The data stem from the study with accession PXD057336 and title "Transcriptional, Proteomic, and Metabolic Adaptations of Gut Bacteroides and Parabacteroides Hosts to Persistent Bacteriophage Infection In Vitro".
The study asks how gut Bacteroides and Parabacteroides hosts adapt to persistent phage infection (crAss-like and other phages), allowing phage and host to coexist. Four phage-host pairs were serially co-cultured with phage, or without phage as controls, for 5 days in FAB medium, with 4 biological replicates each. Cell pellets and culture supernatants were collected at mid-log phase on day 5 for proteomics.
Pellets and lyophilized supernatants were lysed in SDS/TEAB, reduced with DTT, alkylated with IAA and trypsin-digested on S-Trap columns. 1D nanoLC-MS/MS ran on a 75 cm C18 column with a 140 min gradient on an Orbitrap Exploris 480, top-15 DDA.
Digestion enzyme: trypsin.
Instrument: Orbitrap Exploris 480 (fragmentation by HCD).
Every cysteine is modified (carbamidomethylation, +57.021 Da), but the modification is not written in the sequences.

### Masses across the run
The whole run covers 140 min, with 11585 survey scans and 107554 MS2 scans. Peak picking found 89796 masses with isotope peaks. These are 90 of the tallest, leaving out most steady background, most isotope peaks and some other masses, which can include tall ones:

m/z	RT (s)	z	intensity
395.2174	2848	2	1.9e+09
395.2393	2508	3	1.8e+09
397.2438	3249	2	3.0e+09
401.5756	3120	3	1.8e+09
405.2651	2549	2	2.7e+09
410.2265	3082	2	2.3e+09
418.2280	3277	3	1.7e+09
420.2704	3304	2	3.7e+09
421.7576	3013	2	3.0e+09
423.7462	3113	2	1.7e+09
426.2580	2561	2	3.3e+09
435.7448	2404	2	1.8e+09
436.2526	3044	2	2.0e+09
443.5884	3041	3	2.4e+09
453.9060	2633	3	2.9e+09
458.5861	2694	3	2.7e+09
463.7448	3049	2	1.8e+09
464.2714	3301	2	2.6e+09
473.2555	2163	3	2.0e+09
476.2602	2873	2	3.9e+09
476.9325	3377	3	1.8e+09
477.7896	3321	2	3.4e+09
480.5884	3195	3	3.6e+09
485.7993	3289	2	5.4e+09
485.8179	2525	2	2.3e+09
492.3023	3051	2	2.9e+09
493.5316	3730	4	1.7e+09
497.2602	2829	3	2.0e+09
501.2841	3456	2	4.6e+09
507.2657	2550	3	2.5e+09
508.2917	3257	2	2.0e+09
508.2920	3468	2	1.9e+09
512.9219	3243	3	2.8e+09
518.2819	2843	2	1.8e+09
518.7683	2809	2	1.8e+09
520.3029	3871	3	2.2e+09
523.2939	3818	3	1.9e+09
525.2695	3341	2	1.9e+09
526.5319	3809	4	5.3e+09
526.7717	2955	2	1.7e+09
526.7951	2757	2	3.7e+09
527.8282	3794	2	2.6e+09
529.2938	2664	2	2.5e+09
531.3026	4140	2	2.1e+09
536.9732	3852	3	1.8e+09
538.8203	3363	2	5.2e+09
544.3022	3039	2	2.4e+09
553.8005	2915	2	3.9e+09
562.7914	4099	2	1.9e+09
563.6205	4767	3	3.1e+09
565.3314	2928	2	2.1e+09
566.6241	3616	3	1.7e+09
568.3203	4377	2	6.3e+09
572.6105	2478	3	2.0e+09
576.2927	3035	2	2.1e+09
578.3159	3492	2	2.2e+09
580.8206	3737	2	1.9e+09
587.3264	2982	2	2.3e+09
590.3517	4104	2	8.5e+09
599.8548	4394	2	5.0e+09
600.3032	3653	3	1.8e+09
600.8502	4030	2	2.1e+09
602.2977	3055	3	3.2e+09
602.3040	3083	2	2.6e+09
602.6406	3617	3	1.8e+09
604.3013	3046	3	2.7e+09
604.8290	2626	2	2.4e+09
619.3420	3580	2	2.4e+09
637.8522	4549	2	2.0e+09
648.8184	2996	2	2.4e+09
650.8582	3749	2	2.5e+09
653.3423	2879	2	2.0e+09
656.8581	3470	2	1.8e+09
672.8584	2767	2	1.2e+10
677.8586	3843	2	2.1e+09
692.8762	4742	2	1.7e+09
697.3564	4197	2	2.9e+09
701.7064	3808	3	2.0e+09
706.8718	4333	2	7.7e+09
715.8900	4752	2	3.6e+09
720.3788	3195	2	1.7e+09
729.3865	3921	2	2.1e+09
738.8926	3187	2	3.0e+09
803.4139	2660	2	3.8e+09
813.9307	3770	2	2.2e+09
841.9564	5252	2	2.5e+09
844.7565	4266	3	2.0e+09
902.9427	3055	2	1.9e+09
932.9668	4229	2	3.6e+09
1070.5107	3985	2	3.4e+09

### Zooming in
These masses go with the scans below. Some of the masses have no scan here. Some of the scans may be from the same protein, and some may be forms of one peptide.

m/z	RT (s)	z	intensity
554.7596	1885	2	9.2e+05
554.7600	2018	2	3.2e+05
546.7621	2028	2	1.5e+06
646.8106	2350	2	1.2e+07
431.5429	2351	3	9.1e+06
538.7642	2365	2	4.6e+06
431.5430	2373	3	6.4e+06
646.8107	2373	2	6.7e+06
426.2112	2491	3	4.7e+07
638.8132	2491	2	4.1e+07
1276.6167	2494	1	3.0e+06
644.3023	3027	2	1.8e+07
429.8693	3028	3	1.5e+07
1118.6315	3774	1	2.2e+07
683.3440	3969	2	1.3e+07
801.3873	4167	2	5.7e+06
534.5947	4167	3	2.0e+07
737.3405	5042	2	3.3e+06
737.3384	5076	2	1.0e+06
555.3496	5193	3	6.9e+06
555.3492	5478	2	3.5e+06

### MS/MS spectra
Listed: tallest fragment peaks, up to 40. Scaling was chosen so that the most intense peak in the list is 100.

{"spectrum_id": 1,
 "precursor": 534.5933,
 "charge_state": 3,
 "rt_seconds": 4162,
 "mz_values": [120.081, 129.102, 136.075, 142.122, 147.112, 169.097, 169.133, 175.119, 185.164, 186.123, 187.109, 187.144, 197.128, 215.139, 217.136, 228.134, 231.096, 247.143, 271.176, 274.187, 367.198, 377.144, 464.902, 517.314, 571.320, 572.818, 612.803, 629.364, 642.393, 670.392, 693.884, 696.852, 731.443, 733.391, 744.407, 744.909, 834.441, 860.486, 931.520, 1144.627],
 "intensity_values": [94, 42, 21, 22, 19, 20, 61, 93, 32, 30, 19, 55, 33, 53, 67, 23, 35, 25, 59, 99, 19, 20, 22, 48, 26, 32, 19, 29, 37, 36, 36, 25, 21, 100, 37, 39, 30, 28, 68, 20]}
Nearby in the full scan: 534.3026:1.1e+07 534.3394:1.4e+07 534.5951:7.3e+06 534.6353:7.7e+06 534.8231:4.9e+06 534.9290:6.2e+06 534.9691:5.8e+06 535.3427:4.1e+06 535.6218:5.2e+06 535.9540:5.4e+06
Peptide call: IMFDNFTPEMTKK
Confidence: 0.90
Assigned peaks: 147.112 -> y1+ | 733.391 -> y6+ | 367.198 -> y6++ | 834.441 -> y7+ | 129.102 -> y1-H2O+ | 217.136 -> a2+ | 377.144 -> internal FDN | 120.081 -> immonium F
Likely interfering peptide: ITEINVAETLKDVR (3+, m/z 534.30): 175.119 -> y1+ | 215.139 -> b2+ | 274.187 -> y2+ | 731.443 -> y6+ | 860.486 -> y7+ | 931.520 -> y8+ | 1144.627 -> y10+

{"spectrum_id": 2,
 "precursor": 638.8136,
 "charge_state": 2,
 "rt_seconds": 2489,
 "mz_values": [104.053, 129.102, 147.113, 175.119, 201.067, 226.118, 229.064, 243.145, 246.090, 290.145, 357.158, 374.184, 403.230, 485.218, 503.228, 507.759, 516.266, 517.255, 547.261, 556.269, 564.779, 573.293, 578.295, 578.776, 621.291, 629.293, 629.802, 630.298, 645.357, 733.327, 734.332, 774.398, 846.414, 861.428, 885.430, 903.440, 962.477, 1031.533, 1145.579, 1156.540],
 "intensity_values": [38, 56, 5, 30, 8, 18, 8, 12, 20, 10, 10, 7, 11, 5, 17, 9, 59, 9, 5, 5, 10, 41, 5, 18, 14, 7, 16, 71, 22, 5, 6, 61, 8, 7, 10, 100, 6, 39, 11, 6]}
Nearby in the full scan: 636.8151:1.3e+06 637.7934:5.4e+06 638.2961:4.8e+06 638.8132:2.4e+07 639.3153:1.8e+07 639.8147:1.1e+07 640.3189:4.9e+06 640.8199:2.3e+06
Peptide call: MNKEEELIDR
Confidence: 0.99
Assigned peaks: 175.119 -> y1+ | 290.145 -> y2+ | 403.230 -> y3+ | 645.357 -> y5+ | 774.398 -> y6+ | 903.440 -> y7+ | 1031.533 -> y8+ | 516.266 -> y8++ | 1145.579 -> y9+ | 573.293 -> y9++ | 246.090 -> b2+ | 374.184 -> b3+ | 503.228 -> b4+ | 885.430 -> y7-H2O+ | 507.759 -> y8-NH3++ | 564.779 -> y9-NH3++ | 229.064 -> b2-NH3+ | 357.158 -> b3-NH3+ | 485.218 -> b4-H2O+ | 629.802 -> parent-H2O++ | 630.298 -> parent-NH3++ | 243.145 -> internal NK | 104.053 -> immonium M

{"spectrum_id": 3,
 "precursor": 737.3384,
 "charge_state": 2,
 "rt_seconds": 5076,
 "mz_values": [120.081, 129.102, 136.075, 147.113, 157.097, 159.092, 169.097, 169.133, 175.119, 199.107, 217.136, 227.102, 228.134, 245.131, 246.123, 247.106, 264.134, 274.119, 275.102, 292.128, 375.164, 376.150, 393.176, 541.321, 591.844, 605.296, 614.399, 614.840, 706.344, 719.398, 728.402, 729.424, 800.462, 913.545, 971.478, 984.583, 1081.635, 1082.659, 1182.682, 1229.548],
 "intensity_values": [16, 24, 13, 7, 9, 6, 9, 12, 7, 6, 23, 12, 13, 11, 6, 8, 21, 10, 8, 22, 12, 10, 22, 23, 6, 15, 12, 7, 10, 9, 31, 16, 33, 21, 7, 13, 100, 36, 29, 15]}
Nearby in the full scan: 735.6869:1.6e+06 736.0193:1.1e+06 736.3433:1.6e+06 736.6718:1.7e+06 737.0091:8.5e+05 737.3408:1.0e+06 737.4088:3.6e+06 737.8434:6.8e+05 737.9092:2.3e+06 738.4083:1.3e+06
Compared with scan 1, the neutral mass is about 128.10 Da lighter. The peaks in common include that scan's y1+. Moved by the same mass: that scan's y6+ to 605.296 (y5+ here), y7+ to 706.344 (y6+ here).
Peptide call: IMFDNFTPEMTK
Confidence: 0.90
Assigned peaks: 147.113 -> y1+ | 605.296 -> y5+ | 706.344 -> y6+ | 1229.548 -> y10+ | 245.131 -> b2+ | 129.102 -> y1-H2O+ | 217.136 -> a2+ | 120.081 -> immonium F
Likely interfering peptide: QYTPALADLNIVR (2+, m/z 737.41): 175.119 -> y1+ | 292.128 -> b2+ | 393.176 -> b3+ | 614.399 -> y5+ | 729.424 -> y6+ | 800.462 -> y7+ | 913.545 -> y8+ | 984.583 -> y9+ | 1081.635 -> y10+ | 1182.682 -> y11+

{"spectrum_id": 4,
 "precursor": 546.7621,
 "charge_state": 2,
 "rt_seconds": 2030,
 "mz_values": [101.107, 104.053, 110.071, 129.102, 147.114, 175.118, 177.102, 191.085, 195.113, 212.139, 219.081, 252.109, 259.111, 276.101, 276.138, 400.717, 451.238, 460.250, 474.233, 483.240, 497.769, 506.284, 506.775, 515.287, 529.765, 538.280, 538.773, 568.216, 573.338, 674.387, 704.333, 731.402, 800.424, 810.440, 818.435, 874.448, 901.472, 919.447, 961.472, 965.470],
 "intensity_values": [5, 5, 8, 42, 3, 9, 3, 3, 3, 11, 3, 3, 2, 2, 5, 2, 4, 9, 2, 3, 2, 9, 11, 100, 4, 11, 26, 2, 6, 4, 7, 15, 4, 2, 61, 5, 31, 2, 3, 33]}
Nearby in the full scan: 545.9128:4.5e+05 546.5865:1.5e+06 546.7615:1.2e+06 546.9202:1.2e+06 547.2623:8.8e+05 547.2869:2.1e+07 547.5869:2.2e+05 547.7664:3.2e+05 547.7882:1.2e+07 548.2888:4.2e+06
Peptide call: MSGIATM[+15.9949]THK
Confidence: 0.90
Assigned peaks: 147.114 -> y1+ | 704.333 -> y6+ | 874.448 -> y8+ | 961.472 -> y9+ | 219.081 -> b2+ | 276.101 -> b3+ | 129.102 -> y1-H2O+ | 191.085 -> a2+ | 101.107 -> immonium K | 104.053 -> immonium M | 110.071 -> immonium H
Likely interfering peptide: KM[+15.9949]SGTIGVER (2+, m/z 547.29): 175.118 -> y1+ | 276.138 -> b2+ | 460.250 -> y4+ | 573.338 -> y5+ | 674.387 -> y6+ | 731.402 -> y7+ | 818.435 -> y8+ | 965.470 -> y9+

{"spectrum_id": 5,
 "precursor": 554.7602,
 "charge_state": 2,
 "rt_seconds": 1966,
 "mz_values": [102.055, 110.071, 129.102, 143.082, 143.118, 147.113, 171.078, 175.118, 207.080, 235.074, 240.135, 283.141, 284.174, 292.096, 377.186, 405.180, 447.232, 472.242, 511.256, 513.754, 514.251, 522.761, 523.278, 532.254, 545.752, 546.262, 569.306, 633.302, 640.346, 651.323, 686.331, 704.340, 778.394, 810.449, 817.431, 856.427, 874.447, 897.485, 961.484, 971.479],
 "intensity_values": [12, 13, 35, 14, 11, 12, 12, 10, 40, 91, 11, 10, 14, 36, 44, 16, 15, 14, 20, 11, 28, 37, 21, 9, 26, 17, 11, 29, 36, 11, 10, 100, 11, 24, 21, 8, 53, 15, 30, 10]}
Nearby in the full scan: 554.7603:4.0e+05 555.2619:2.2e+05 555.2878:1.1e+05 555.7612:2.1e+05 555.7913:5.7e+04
Against scan 4, the neutral mass is about 16.00 Da heavier. Shared peaks include scan 4's y1+, y6+, y8+ and y9+. Moved by the same mass: that scan's b2+ to 235.074, b3+ to 292.096.
Peptide call: M[+15.9949]SGIATM[+15.9949]THK
Confidence: 0.99
Assigned peaks: 147.113 -> y1+ | 284.174 -> y2+ | 532.254 -> y4+ | 633.302 -> y5+ | 704.340 -> y6+ | 817.431 -> y7+ | 874.447 -> y8+ | 961.484 -> y9+ | 235.074 -> b2+ | 292.096 -> b3+ | 405.180 -> b4+ | 129.102 -> y1-H2O+ | 514.251 -> y4-H2O+ | 569.306 -> y5-CH4SO+ | 640.346 -> y6-CH4SO+ | 686.331 -> y6-H2O+ | 810.449 -> y8-CH4SO+ | 856.427 -> y8-H2O+ | 897.485 -> y9-CH4SO+ | 472.242 -> y9-H2O++ | 171.078 -> b2-CH4SO+ | 207.080 -> a2+ | 377.186 -> a4+ | 522.761 -> parent-CH4SO++ | 545.752 -> parent-H2O++ | 110.071 -> immonium H

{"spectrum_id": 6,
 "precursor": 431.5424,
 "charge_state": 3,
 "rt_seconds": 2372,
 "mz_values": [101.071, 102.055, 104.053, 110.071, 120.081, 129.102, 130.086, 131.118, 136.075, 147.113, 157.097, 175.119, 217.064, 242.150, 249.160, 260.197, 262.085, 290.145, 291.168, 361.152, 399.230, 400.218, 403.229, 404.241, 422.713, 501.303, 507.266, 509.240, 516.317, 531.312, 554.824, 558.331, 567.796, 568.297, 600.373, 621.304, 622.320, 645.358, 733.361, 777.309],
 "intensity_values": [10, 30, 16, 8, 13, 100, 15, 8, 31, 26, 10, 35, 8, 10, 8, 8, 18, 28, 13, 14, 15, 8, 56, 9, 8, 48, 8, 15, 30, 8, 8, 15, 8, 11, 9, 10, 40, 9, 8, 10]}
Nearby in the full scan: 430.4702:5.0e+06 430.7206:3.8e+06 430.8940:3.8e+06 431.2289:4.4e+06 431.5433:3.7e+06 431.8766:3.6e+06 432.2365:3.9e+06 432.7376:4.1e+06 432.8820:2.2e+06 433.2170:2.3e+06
Against scan 2, the neutral mass is about 15.99 Da heavier. Shared peaks include scan 2's y1+, y2+, y3+ and y5+. Shifted by that mass: that scan's b2+ to 262.085.
Peptide call: M[+15.9949]NKEEELIDR
Confidence: 0.99
Assigned peaks: 175.119 -> y1+ | 290.145 -> y2+ | 403.229 -> y3+ | 516.317 -> y4+ | 645.358 -> y5+ | 262.085 -> b2+ | 777.309 -> b6+ | 507.266 -> y8-H2O++ | 102.055 -> immonium E | 104.053 -> immonium M

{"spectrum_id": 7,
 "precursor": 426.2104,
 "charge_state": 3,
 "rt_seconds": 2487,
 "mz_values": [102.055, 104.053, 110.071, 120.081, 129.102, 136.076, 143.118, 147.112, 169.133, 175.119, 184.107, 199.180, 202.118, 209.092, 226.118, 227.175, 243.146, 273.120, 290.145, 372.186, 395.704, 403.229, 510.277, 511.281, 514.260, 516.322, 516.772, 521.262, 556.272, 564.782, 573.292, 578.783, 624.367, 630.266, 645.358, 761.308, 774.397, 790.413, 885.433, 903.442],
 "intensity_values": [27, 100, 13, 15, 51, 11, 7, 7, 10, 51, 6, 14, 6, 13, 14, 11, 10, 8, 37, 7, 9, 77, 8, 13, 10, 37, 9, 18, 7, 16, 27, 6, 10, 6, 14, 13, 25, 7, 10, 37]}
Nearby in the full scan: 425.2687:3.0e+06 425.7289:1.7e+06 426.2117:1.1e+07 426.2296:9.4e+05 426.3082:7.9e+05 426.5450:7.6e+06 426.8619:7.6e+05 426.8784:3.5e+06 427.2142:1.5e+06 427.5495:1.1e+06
The same neutral mass as scan 2, at another charge and at about the same time. The peaks in common include that scan's y1+, y2+, y3+, y5+, y6+, y7+ and y9++.
Peptide call: MNKEEELIDR
Confidence: 0.99
Assigned peaks: 175.119 -> y1+ | 290.145 -> y2+ | 403.229 -> y3+ | 202.118 -> y3++ | 645.358 -> y5+ | 774.397 -> y6+ | 903.442 -> y7+ | 573.292 -> y9++ | 761.308 -> b6+ | 273.120 -> y2-NH3+ | 885.433 -> y7-H2O+ | 564.782 -> y9-NH3++ | 199.180 -> internal LI-CO | 227.175 -> internal LI | 243.146 -> internal NK | 372.186 -> internal NKE | 102.055 -> immonium E | 104.053 -> immonium M

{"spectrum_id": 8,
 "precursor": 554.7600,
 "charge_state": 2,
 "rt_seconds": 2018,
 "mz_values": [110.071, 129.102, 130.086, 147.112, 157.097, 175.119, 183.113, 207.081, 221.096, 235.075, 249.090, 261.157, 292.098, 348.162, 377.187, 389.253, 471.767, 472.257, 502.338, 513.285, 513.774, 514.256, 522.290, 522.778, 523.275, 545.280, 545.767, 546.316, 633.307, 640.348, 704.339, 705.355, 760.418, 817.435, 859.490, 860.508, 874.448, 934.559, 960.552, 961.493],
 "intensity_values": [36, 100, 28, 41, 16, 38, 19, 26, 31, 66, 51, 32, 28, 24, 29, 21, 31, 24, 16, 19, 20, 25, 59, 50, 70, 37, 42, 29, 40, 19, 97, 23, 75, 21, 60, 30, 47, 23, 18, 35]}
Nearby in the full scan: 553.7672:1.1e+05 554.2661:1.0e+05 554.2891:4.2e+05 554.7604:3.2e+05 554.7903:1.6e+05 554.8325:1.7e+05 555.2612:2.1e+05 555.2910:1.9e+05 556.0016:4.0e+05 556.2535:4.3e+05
The same precursor as scan 5. The peaks in common include scan 5's b2+, b3+, y1+, y5+, y6+, y7+, y8+ and y9+.
Peptide call: M[+15.9949]SGIATM[+15.9949]THK
Confidence: 0.99
Assigned peaks: 147.112 -> y1+ | 633.307 -> y5+ | 704.339 -> y6+ | 817.435 -> y7+ | 874.448 -> y8+ | 961.493 -> y9+ | 235.075 -> b2+ | 292.098 -> b3+ | 129.102 -> y1-H2O+ | 130.086 -> y1-NH3+ | 640.348 -> y6-CH4SO+ | 207.081 -> a2+ | 110.071 -> immonium H
Likely interfering peptide: M[+15.9949]TVEELKNK (2+, m/z 554.29): 249.090 -> b2+ | 261.157 -> y2+ | 348.162 -> b3+ | 389.253 -> y3+ | 502.338 -> y4+ | 859.490 -> y7+

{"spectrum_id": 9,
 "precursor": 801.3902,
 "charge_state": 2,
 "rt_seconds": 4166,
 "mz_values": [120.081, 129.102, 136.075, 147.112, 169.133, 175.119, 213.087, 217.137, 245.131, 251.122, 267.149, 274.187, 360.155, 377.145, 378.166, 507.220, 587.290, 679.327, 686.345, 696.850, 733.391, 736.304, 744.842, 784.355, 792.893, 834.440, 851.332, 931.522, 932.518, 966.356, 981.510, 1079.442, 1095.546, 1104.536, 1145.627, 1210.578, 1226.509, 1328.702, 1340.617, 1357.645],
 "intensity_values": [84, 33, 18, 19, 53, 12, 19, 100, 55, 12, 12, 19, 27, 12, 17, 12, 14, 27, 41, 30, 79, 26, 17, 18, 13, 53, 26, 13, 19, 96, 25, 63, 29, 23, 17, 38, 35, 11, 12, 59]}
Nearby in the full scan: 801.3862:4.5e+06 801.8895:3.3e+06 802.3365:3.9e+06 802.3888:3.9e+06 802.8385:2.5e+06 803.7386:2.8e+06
The same neutral mass as scan 1, at another charge and at about the same time. Recurring here: scan 1's y1+, y6+ and y7+.
Peptide call: IMFDNFTPEMTKK
Confidence: 0.99
Assigned peaks: 147.112 -> y1+ | 733.391 -> y6+ | 834.440 -> y7+ | 981.510 -> y8+ | 1095.546 -> y9+ | 1210.578 -> y10+ | 1357.645 -> y11+ | 679.327 -> y11++ | 744.842 -> y12++ | 245.131 -> b2+ | 507.220 -> b4+ | 1226.509 -> b10+ | 129.102 -> y1-H2O+ | 1340.617 -> y11-NH3+ | 217.137 -> a2+ | 377.145 -> internal FDN | 120.081 -> immonium F
Likely interfering peptide: ETFFIDDSAENCR (2+, m/z 802.33): 175.119 -> y1+ | 378.166 -> b3+ | 736.304 -> y6+ | 851.332 -> y7+ | 966.356 -> y8+ | 1079.442 -> y9+

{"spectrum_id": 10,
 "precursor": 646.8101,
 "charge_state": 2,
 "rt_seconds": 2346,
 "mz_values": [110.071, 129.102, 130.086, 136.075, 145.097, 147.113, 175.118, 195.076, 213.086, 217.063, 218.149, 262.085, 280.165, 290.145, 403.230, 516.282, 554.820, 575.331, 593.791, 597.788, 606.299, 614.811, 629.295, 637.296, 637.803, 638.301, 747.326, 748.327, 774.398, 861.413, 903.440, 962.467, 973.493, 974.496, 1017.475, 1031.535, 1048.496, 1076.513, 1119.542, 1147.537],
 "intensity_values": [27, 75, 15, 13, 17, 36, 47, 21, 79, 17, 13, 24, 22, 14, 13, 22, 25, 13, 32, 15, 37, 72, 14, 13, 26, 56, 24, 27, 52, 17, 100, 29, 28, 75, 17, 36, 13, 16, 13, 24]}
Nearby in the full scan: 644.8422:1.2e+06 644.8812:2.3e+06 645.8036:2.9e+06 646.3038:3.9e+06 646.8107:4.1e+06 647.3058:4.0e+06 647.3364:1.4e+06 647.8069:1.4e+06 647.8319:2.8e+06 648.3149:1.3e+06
Same neutral mass as scan 6, at another charge and at about the same time. Shared peaks include scan 6's b2+, y1+, y2+ and y3+.
Peptide call: M[+15.9949]NKEEELIDR
Confidence: 0.99
Assigned peaks: 175.118 -> y1+ | 290.145 -> y2+ | 403.230 -> y3+ | 774.398 -> y6+ | 903.440 -> y7+ | 1031.535 -> y8+ | 262.085 -> b2+ | 614.811 -> parent-CH4SO++ | 637.803 -> parent-H2O++ | 638.301 -> parent-NH3++

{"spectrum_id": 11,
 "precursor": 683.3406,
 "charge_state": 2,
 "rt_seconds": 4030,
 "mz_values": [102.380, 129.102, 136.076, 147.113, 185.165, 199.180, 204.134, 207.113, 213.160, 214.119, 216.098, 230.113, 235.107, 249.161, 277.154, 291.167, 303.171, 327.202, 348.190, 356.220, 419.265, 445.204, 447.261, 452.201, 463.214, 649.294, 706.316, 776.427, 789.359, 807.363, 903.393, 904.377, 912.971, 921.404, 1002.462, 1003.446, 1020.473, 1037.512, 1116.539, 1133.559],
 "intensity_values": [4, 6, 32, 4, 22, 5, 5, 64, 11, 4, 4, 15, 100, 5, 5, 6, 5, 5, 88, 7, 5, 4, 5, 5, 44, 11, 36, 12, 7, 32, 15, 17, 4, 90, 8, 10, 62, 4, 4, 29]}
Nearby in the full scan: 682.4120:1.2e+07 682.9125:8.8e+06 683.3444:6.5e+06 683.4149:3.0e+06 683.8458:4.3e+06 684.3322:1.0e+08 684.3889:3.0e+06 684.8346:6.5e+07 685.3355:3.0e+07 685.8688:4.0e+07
Peptide call: no reliable match

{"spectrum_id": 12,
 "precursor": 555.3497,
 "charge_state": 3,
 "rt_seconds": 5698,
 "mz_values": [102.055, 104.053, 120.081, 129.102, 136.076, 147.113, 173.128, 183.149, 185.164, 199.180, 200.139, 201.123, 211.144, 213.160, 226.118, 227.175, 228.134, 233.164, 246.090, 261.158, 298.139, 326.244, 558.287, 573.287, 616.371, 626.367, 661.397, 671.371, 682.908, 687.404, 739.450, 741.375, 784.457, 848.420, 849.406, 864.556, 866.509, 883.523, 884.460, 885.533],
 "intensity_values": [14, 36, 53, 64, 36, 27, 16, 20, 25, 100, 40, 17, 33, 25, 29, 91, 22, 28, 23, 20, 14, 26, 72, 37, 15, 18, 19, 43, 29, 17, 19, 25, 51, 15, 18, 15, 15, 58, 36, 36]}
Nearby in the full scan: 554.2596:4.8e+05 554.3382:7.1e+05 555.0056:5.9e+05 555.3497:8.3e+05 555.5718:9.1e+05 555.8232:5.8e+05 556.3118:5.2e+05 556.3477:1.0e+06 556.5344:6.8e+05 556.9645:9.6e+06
Peptide call: LLIKEPGILAGIEVAK
Confidence: 0.90
Assigned peaks: 147.113 -> y1+ | 616.371 -> y6+ | 687.404 -> y7+ | 227.175 -> b2+ | 864.556 -> b8+ | 129.102 -> y1-H2O+ | 200.139 -> y2-H2O+ | 201.123 -> y2-NH3+ | 199.180 -> a2+ | 102.055 -> immonium E
Likely interfering peptide: LLVILPEANK (2+, m/z 555.35): 261.158 -> y2+ | 326.244 -> b3+ | 558.287 -> y5+ | 671.371 -> y6+ | 784.457 -> y7+ | 883.523 -> y8+

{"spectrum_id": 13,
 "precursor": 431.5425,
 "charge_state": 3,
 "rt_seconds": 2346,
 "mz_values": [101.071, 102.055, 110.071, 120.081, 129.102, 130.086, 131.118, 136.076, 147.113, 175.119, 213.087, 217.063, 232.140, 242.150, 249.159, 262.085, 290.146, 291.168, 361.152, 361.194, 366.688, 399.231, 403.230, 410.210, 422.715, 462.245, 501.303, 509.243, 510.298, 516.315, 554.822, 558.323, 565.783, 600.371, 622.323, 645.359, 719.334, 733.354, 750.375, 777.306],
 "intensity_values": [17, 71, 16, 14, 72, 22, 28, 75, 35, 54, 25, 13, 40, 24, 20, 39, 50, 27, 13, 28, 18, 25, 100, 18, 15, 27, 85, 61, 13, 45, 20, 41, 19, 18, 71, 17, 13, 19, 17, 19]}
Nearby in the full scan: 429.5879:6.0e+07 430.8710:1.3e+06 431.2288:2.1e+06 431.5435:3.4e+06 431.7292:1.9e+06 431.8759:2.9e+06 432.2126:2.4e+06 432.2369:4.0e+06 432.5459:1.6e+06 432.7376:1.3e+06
Same neutral mass as scan 10, in a different charge state and at about the same time. Recurring here: that scan's b2+, y1+, y2+ and y3+.
Peptide call: M[+15.9949]NKEEELIDR
Confidence: 0.99
Assigned peaks: 175.119 -> y1+ | 290.146 -> y2+ | 403.230 -> y3+ | 516.315 -> y4+ | 645.359 -> y5+ | 262.085 -> b2+ | 777.306 -> b6+ | 410.210 -> parent-CH4SO+++ | 102.055 -> immonium E

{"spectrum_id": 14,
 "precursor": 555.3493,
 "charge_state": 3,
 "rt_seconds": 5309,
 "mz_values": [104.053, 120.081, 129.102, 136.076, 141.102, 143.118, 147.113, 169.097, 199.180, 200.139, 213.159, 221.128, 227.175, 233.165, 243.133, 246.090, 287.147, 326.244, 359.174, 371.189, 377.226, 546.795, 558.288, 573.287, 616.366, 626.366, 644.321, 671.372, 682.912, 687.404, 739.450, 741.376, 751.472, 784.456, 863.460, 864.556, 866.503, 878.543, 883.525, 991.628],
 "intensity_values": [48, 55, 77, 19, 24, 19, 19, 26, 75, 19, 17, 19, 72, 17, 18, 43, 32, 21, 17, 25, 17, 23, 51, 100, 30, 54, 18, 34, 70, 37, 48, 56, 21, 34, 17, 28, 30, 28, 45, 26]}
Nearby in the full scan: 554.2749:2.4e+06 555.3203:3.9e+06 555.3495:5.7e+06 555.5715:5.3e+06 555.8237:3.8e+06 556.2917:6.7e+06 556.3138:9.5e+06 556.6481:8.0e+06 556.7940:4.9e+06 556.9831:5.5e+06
The same precursor as scan 12, but 6 min earlier. Recurring here: scan 12's b2+, b8+, y1+, y6+ and y7+.
Peptide call: LLIKEPGILAGIEVAK
Confidence: 0.90
Assigned peaks: 147.113 -> y1+ | 616.366 -> y6+ | 687.404 -> y7+ | 227.175 -> b2+ | 751.472 -> b7+ | 864.556 -> b8+ | 129.102 -> y1-H2O+ | 200.139 -> y2-H2O+ | 199.180 -> a2+
Likely interfering peptide: MNIKPLADRVLILPAPAEEK (4+, m/z 555.32): 246.090 -> b2+ | 359.174 -> b3+ | 573.287 -> y5+ | 644.321 -> y6+ | 741.376 -> y7+

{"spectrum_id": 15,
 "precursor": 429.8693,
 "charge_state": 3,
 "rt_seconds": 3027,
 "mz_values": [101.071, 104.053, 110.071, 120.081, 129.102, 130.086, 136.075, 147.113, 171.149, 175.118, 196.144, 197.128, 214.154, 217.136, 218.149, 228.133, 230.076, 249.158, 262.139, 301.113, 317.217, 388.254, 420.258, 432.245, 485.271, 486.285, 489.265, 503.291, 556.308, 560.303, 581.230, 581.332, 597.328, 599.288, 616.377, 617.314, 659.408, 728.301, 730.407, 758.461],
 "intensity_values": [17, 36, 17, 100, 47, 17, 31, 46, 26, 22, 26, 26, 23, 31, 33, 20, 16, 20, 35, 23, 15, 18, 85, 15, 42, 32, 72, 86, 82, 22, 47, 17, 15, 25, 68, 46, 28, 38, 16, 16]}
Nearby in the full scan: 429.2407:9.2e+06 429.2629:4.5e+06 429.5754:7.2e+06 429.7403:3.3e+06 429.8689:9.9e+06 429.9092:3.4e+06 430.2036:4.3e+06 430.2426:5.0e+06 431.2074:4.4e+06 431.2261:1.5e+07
Peptide call: DNHVDFAGGIDK
Confidence: 0.99
Assigned peaks: 147.113 -> y1+ | 262.139 -> y2+ | 432.245 -> y4+ | 489.265 -> y5+ | 560.303 -> y6+ | 230.076 -> b2+ | 581.230 -> b5+ | 728.301 -> b6+ | 129.102 -> y1-H2O+ | 130.086 -> y1-NH3+ | 228.133 -> internal GGI | 110.071 -> immonium H | 120.081 -> immonium F
Likely interfering peptide: KGLDAALNDAVAK (3+, m/z 429.24): 218.149 -> y2+ | 317.217 -> y3+ | 388.254 -> y4+ | 485.271 -> b5+ | 556.308 -> b6+ | 730.407 -> y7+

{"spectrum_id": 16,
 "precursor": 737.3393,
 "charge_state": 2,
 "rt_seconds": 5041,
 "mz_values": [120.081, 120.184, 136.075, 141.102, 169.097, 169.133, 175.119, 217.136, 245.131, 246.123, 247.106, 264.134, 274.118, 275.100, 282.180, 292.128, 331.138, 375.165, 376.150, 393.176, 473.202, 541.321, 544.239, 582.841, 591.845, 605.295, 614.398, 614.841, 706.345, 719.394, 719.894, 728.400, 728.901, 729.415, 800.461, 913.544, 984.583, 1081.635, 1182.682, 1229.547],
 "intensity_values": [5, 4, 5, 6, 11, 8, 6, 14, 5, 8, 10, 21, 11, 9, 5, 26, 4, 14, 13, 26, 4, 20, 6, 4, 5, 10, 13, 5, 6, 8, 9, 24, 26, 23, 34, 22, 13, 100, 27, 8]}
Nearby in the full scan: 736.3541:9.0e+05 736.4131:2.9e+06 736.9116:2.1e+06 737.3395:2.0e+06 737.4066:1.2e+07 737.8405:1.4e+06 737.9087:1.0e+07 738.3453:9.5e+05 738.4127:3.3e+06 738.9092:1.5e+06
The same precursor as scan 3. Shared peaks include scan 3's b2+, y5+, y6+ and y10+.
Peptide call: IMFDNFTPEMTK
Confidence: 0.90
Assigned peaks: 605.295 -> y5+ | 706.345 -> y6+ | 1229.547 -> y10+ | 245.131 -> b2+ | 217.136 -> a2+ | 120.081 -> immonium F
Likely interfering peptide: QYTPALADLNIVR (2+, m/z 737.41): 175.119 -> y1+ | 292.128 -> b2+ | 393.176 -> b3+ | 614.398 -> y5+ | 800.461 -> y7+ | 913.544 -> y8+ | 984.583 -> y9+ | 1081.635 -> y10+ | 1182.682 -> y11+

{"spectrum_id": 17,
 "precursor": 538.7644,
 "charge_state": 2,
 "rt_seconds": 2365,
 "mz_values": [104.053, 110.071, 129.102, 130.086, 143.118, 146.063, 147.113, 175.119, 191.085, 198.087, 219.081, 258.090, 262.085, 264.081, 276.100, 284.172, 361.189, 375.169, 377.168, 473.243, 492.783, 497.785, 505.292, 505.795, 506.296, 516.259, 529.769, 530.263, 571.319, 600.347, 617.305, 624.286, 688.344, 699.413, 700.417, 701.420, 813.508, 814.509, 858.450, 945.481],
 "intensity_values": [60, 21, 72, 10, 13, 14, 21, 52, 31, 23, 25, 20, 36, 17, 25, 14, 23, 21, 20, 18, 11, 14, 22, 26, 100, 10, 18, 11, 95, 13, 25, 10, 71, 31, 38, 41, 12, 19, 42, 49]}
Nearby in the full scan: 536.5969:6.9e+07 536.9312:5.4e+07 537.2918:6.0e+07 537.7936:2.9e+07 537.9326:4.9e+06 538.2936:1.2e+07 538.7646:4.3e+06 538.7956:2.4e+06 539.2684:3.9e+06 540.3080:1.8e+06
Relative to scan 4, this peptide measures about 16.00 Da lighter. The peaks in common include that scan's b2+, b3+ and y1+. Shifted by that mass: that scan's y6+ to 688.344, y8+ to 858.450, y9+ to 945.481.
Peptide call: MSGIATMTHK
Confidence: 0.99
Assigned peaks: 147.113 -> y1+ | 284.172 -> y2+ | 516.259 -> y4+ | 617.305 -> y5+ | 688.344 -> y6+ | 858.450 -> y8+ | 945.481 -> y9+ | 473.243 -> y9++ | 219.081 -> b2+ | 276.100 -> b3+ | 129.102 -> y1-H2O+ | 130.086 -> y1-NH3+ | 258.090 -> b3-H2O+ | 191.085 -> a2+ | 104.053 -> immonium M | 110.071 -> immonium H

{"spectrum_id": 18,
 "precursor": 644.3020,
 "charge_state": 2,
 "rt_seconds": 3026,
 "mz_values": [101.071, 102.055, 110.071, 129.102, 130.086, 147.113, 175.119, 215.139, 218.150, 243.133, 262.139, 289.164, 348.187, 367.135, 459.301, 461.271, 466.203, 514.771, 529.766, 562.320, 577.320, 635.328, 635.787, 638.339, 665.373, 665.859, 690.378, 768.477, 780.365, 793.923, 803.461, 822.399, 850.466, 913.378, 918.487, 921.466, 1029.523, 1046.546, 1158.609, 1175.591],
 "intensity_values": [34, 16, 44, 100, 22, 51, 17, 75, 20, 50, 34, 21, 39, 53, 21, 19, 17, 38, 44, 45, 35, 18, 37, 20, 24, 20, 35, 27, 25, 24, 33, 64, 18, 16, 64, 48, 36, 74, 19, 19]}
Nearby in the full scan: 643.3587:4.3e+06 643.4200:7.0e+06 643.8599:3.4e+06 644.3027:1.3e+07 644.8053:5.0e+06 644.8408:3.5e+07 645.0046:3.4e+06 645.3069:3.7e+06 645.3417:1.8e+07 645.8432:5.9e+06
Peptide call: DNHVDFAGGIDK
Confidence: 0.99
Assigned peaks: 147.113 -> y1+ | 262.139 -> y2+ | 822.399 -> y8+ | 921.466 -> y9+ | 529.766 -> y10++ | 367.135 -> b3+ | 466.203 -> b4+ | 913.378 -> b9+ | 129.102 -> y1-H2O+ | 130.086 -> y1-NH3+ | 635.787 -> parent-NH3++ | 110.071 -> immonium H
Likely interfering peptide: LEQDLQTLSNK (2+, m/z 644.84): 243.133 -> b2+ | 348.187 -> y3+ | 461.271 -> y4+ | 562.320 -> y5+ | 690.378 -> y6+ | 803.461 -> y7+ | 918.487 -> y8+ | 1046.546 -> y9+ | 1175.591 -> y10+

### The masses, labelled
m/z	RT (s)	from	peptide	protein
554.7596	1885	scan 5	M[+15.9949]SGIATM[+15.9949]THK	nadC
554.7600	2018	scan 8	M[+15.9949]SGIATM[+15.9949]THK	nadC
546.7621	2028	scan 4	MSGIATM[+15.9949]THK	nadC
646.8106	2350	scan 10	M[+15.9949]NKEEELIDR	nadC
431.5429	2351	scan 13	M[+15.9949]NKEEELIDR	nadC
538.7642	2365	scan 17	MSGIATMTHK	nadC
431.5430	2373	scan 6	M[+15.9949]NKEEELIDR	nadC
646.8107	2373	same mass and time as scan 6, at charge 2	M[+15.9949]NKEEELIDR	nadC
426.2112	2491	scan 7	MNKEEELIDR	nadC
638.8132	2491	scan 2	MNKEEELIDR	nadC
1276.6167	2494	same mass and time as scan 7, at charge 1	MNKEEELIDR	nadC
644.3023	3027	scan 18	DNHVDFAGGIDK	nadC
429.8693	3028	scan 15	DNHVDFAGGIDK	nadC
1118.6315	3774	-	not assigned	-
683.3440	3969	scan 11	not assigned	-
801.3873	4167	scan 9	IMFDNFTPEMTKK	nadC
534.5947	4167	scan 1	IMFDNFTPEMTKK	nadC
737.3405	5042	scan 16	IMFDNFTPEMTK	nadC
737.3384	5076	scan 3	IMFDNFTPEMTK	nadC
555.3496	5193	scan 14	LLIKEPGILAGIEVAK	nadC
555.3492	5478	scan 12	LLIKEPGILAGIEVAK	nadC

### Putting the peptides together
- Scans 1, 2, 3, 4, 5, 6, 7, 8, 9, 10, 12, 13, 14, 15, 16, 17 and 18: 6 peptides of Probable nicotinate-nucleotide pyrophosphorylase [carboxylating] (nadC, A0A6N2W0R6, Bacteroides intestinalis). These scans cover residues 1-10, 41-56, 108-117, 167-178 and 218-230 of its 282 residues.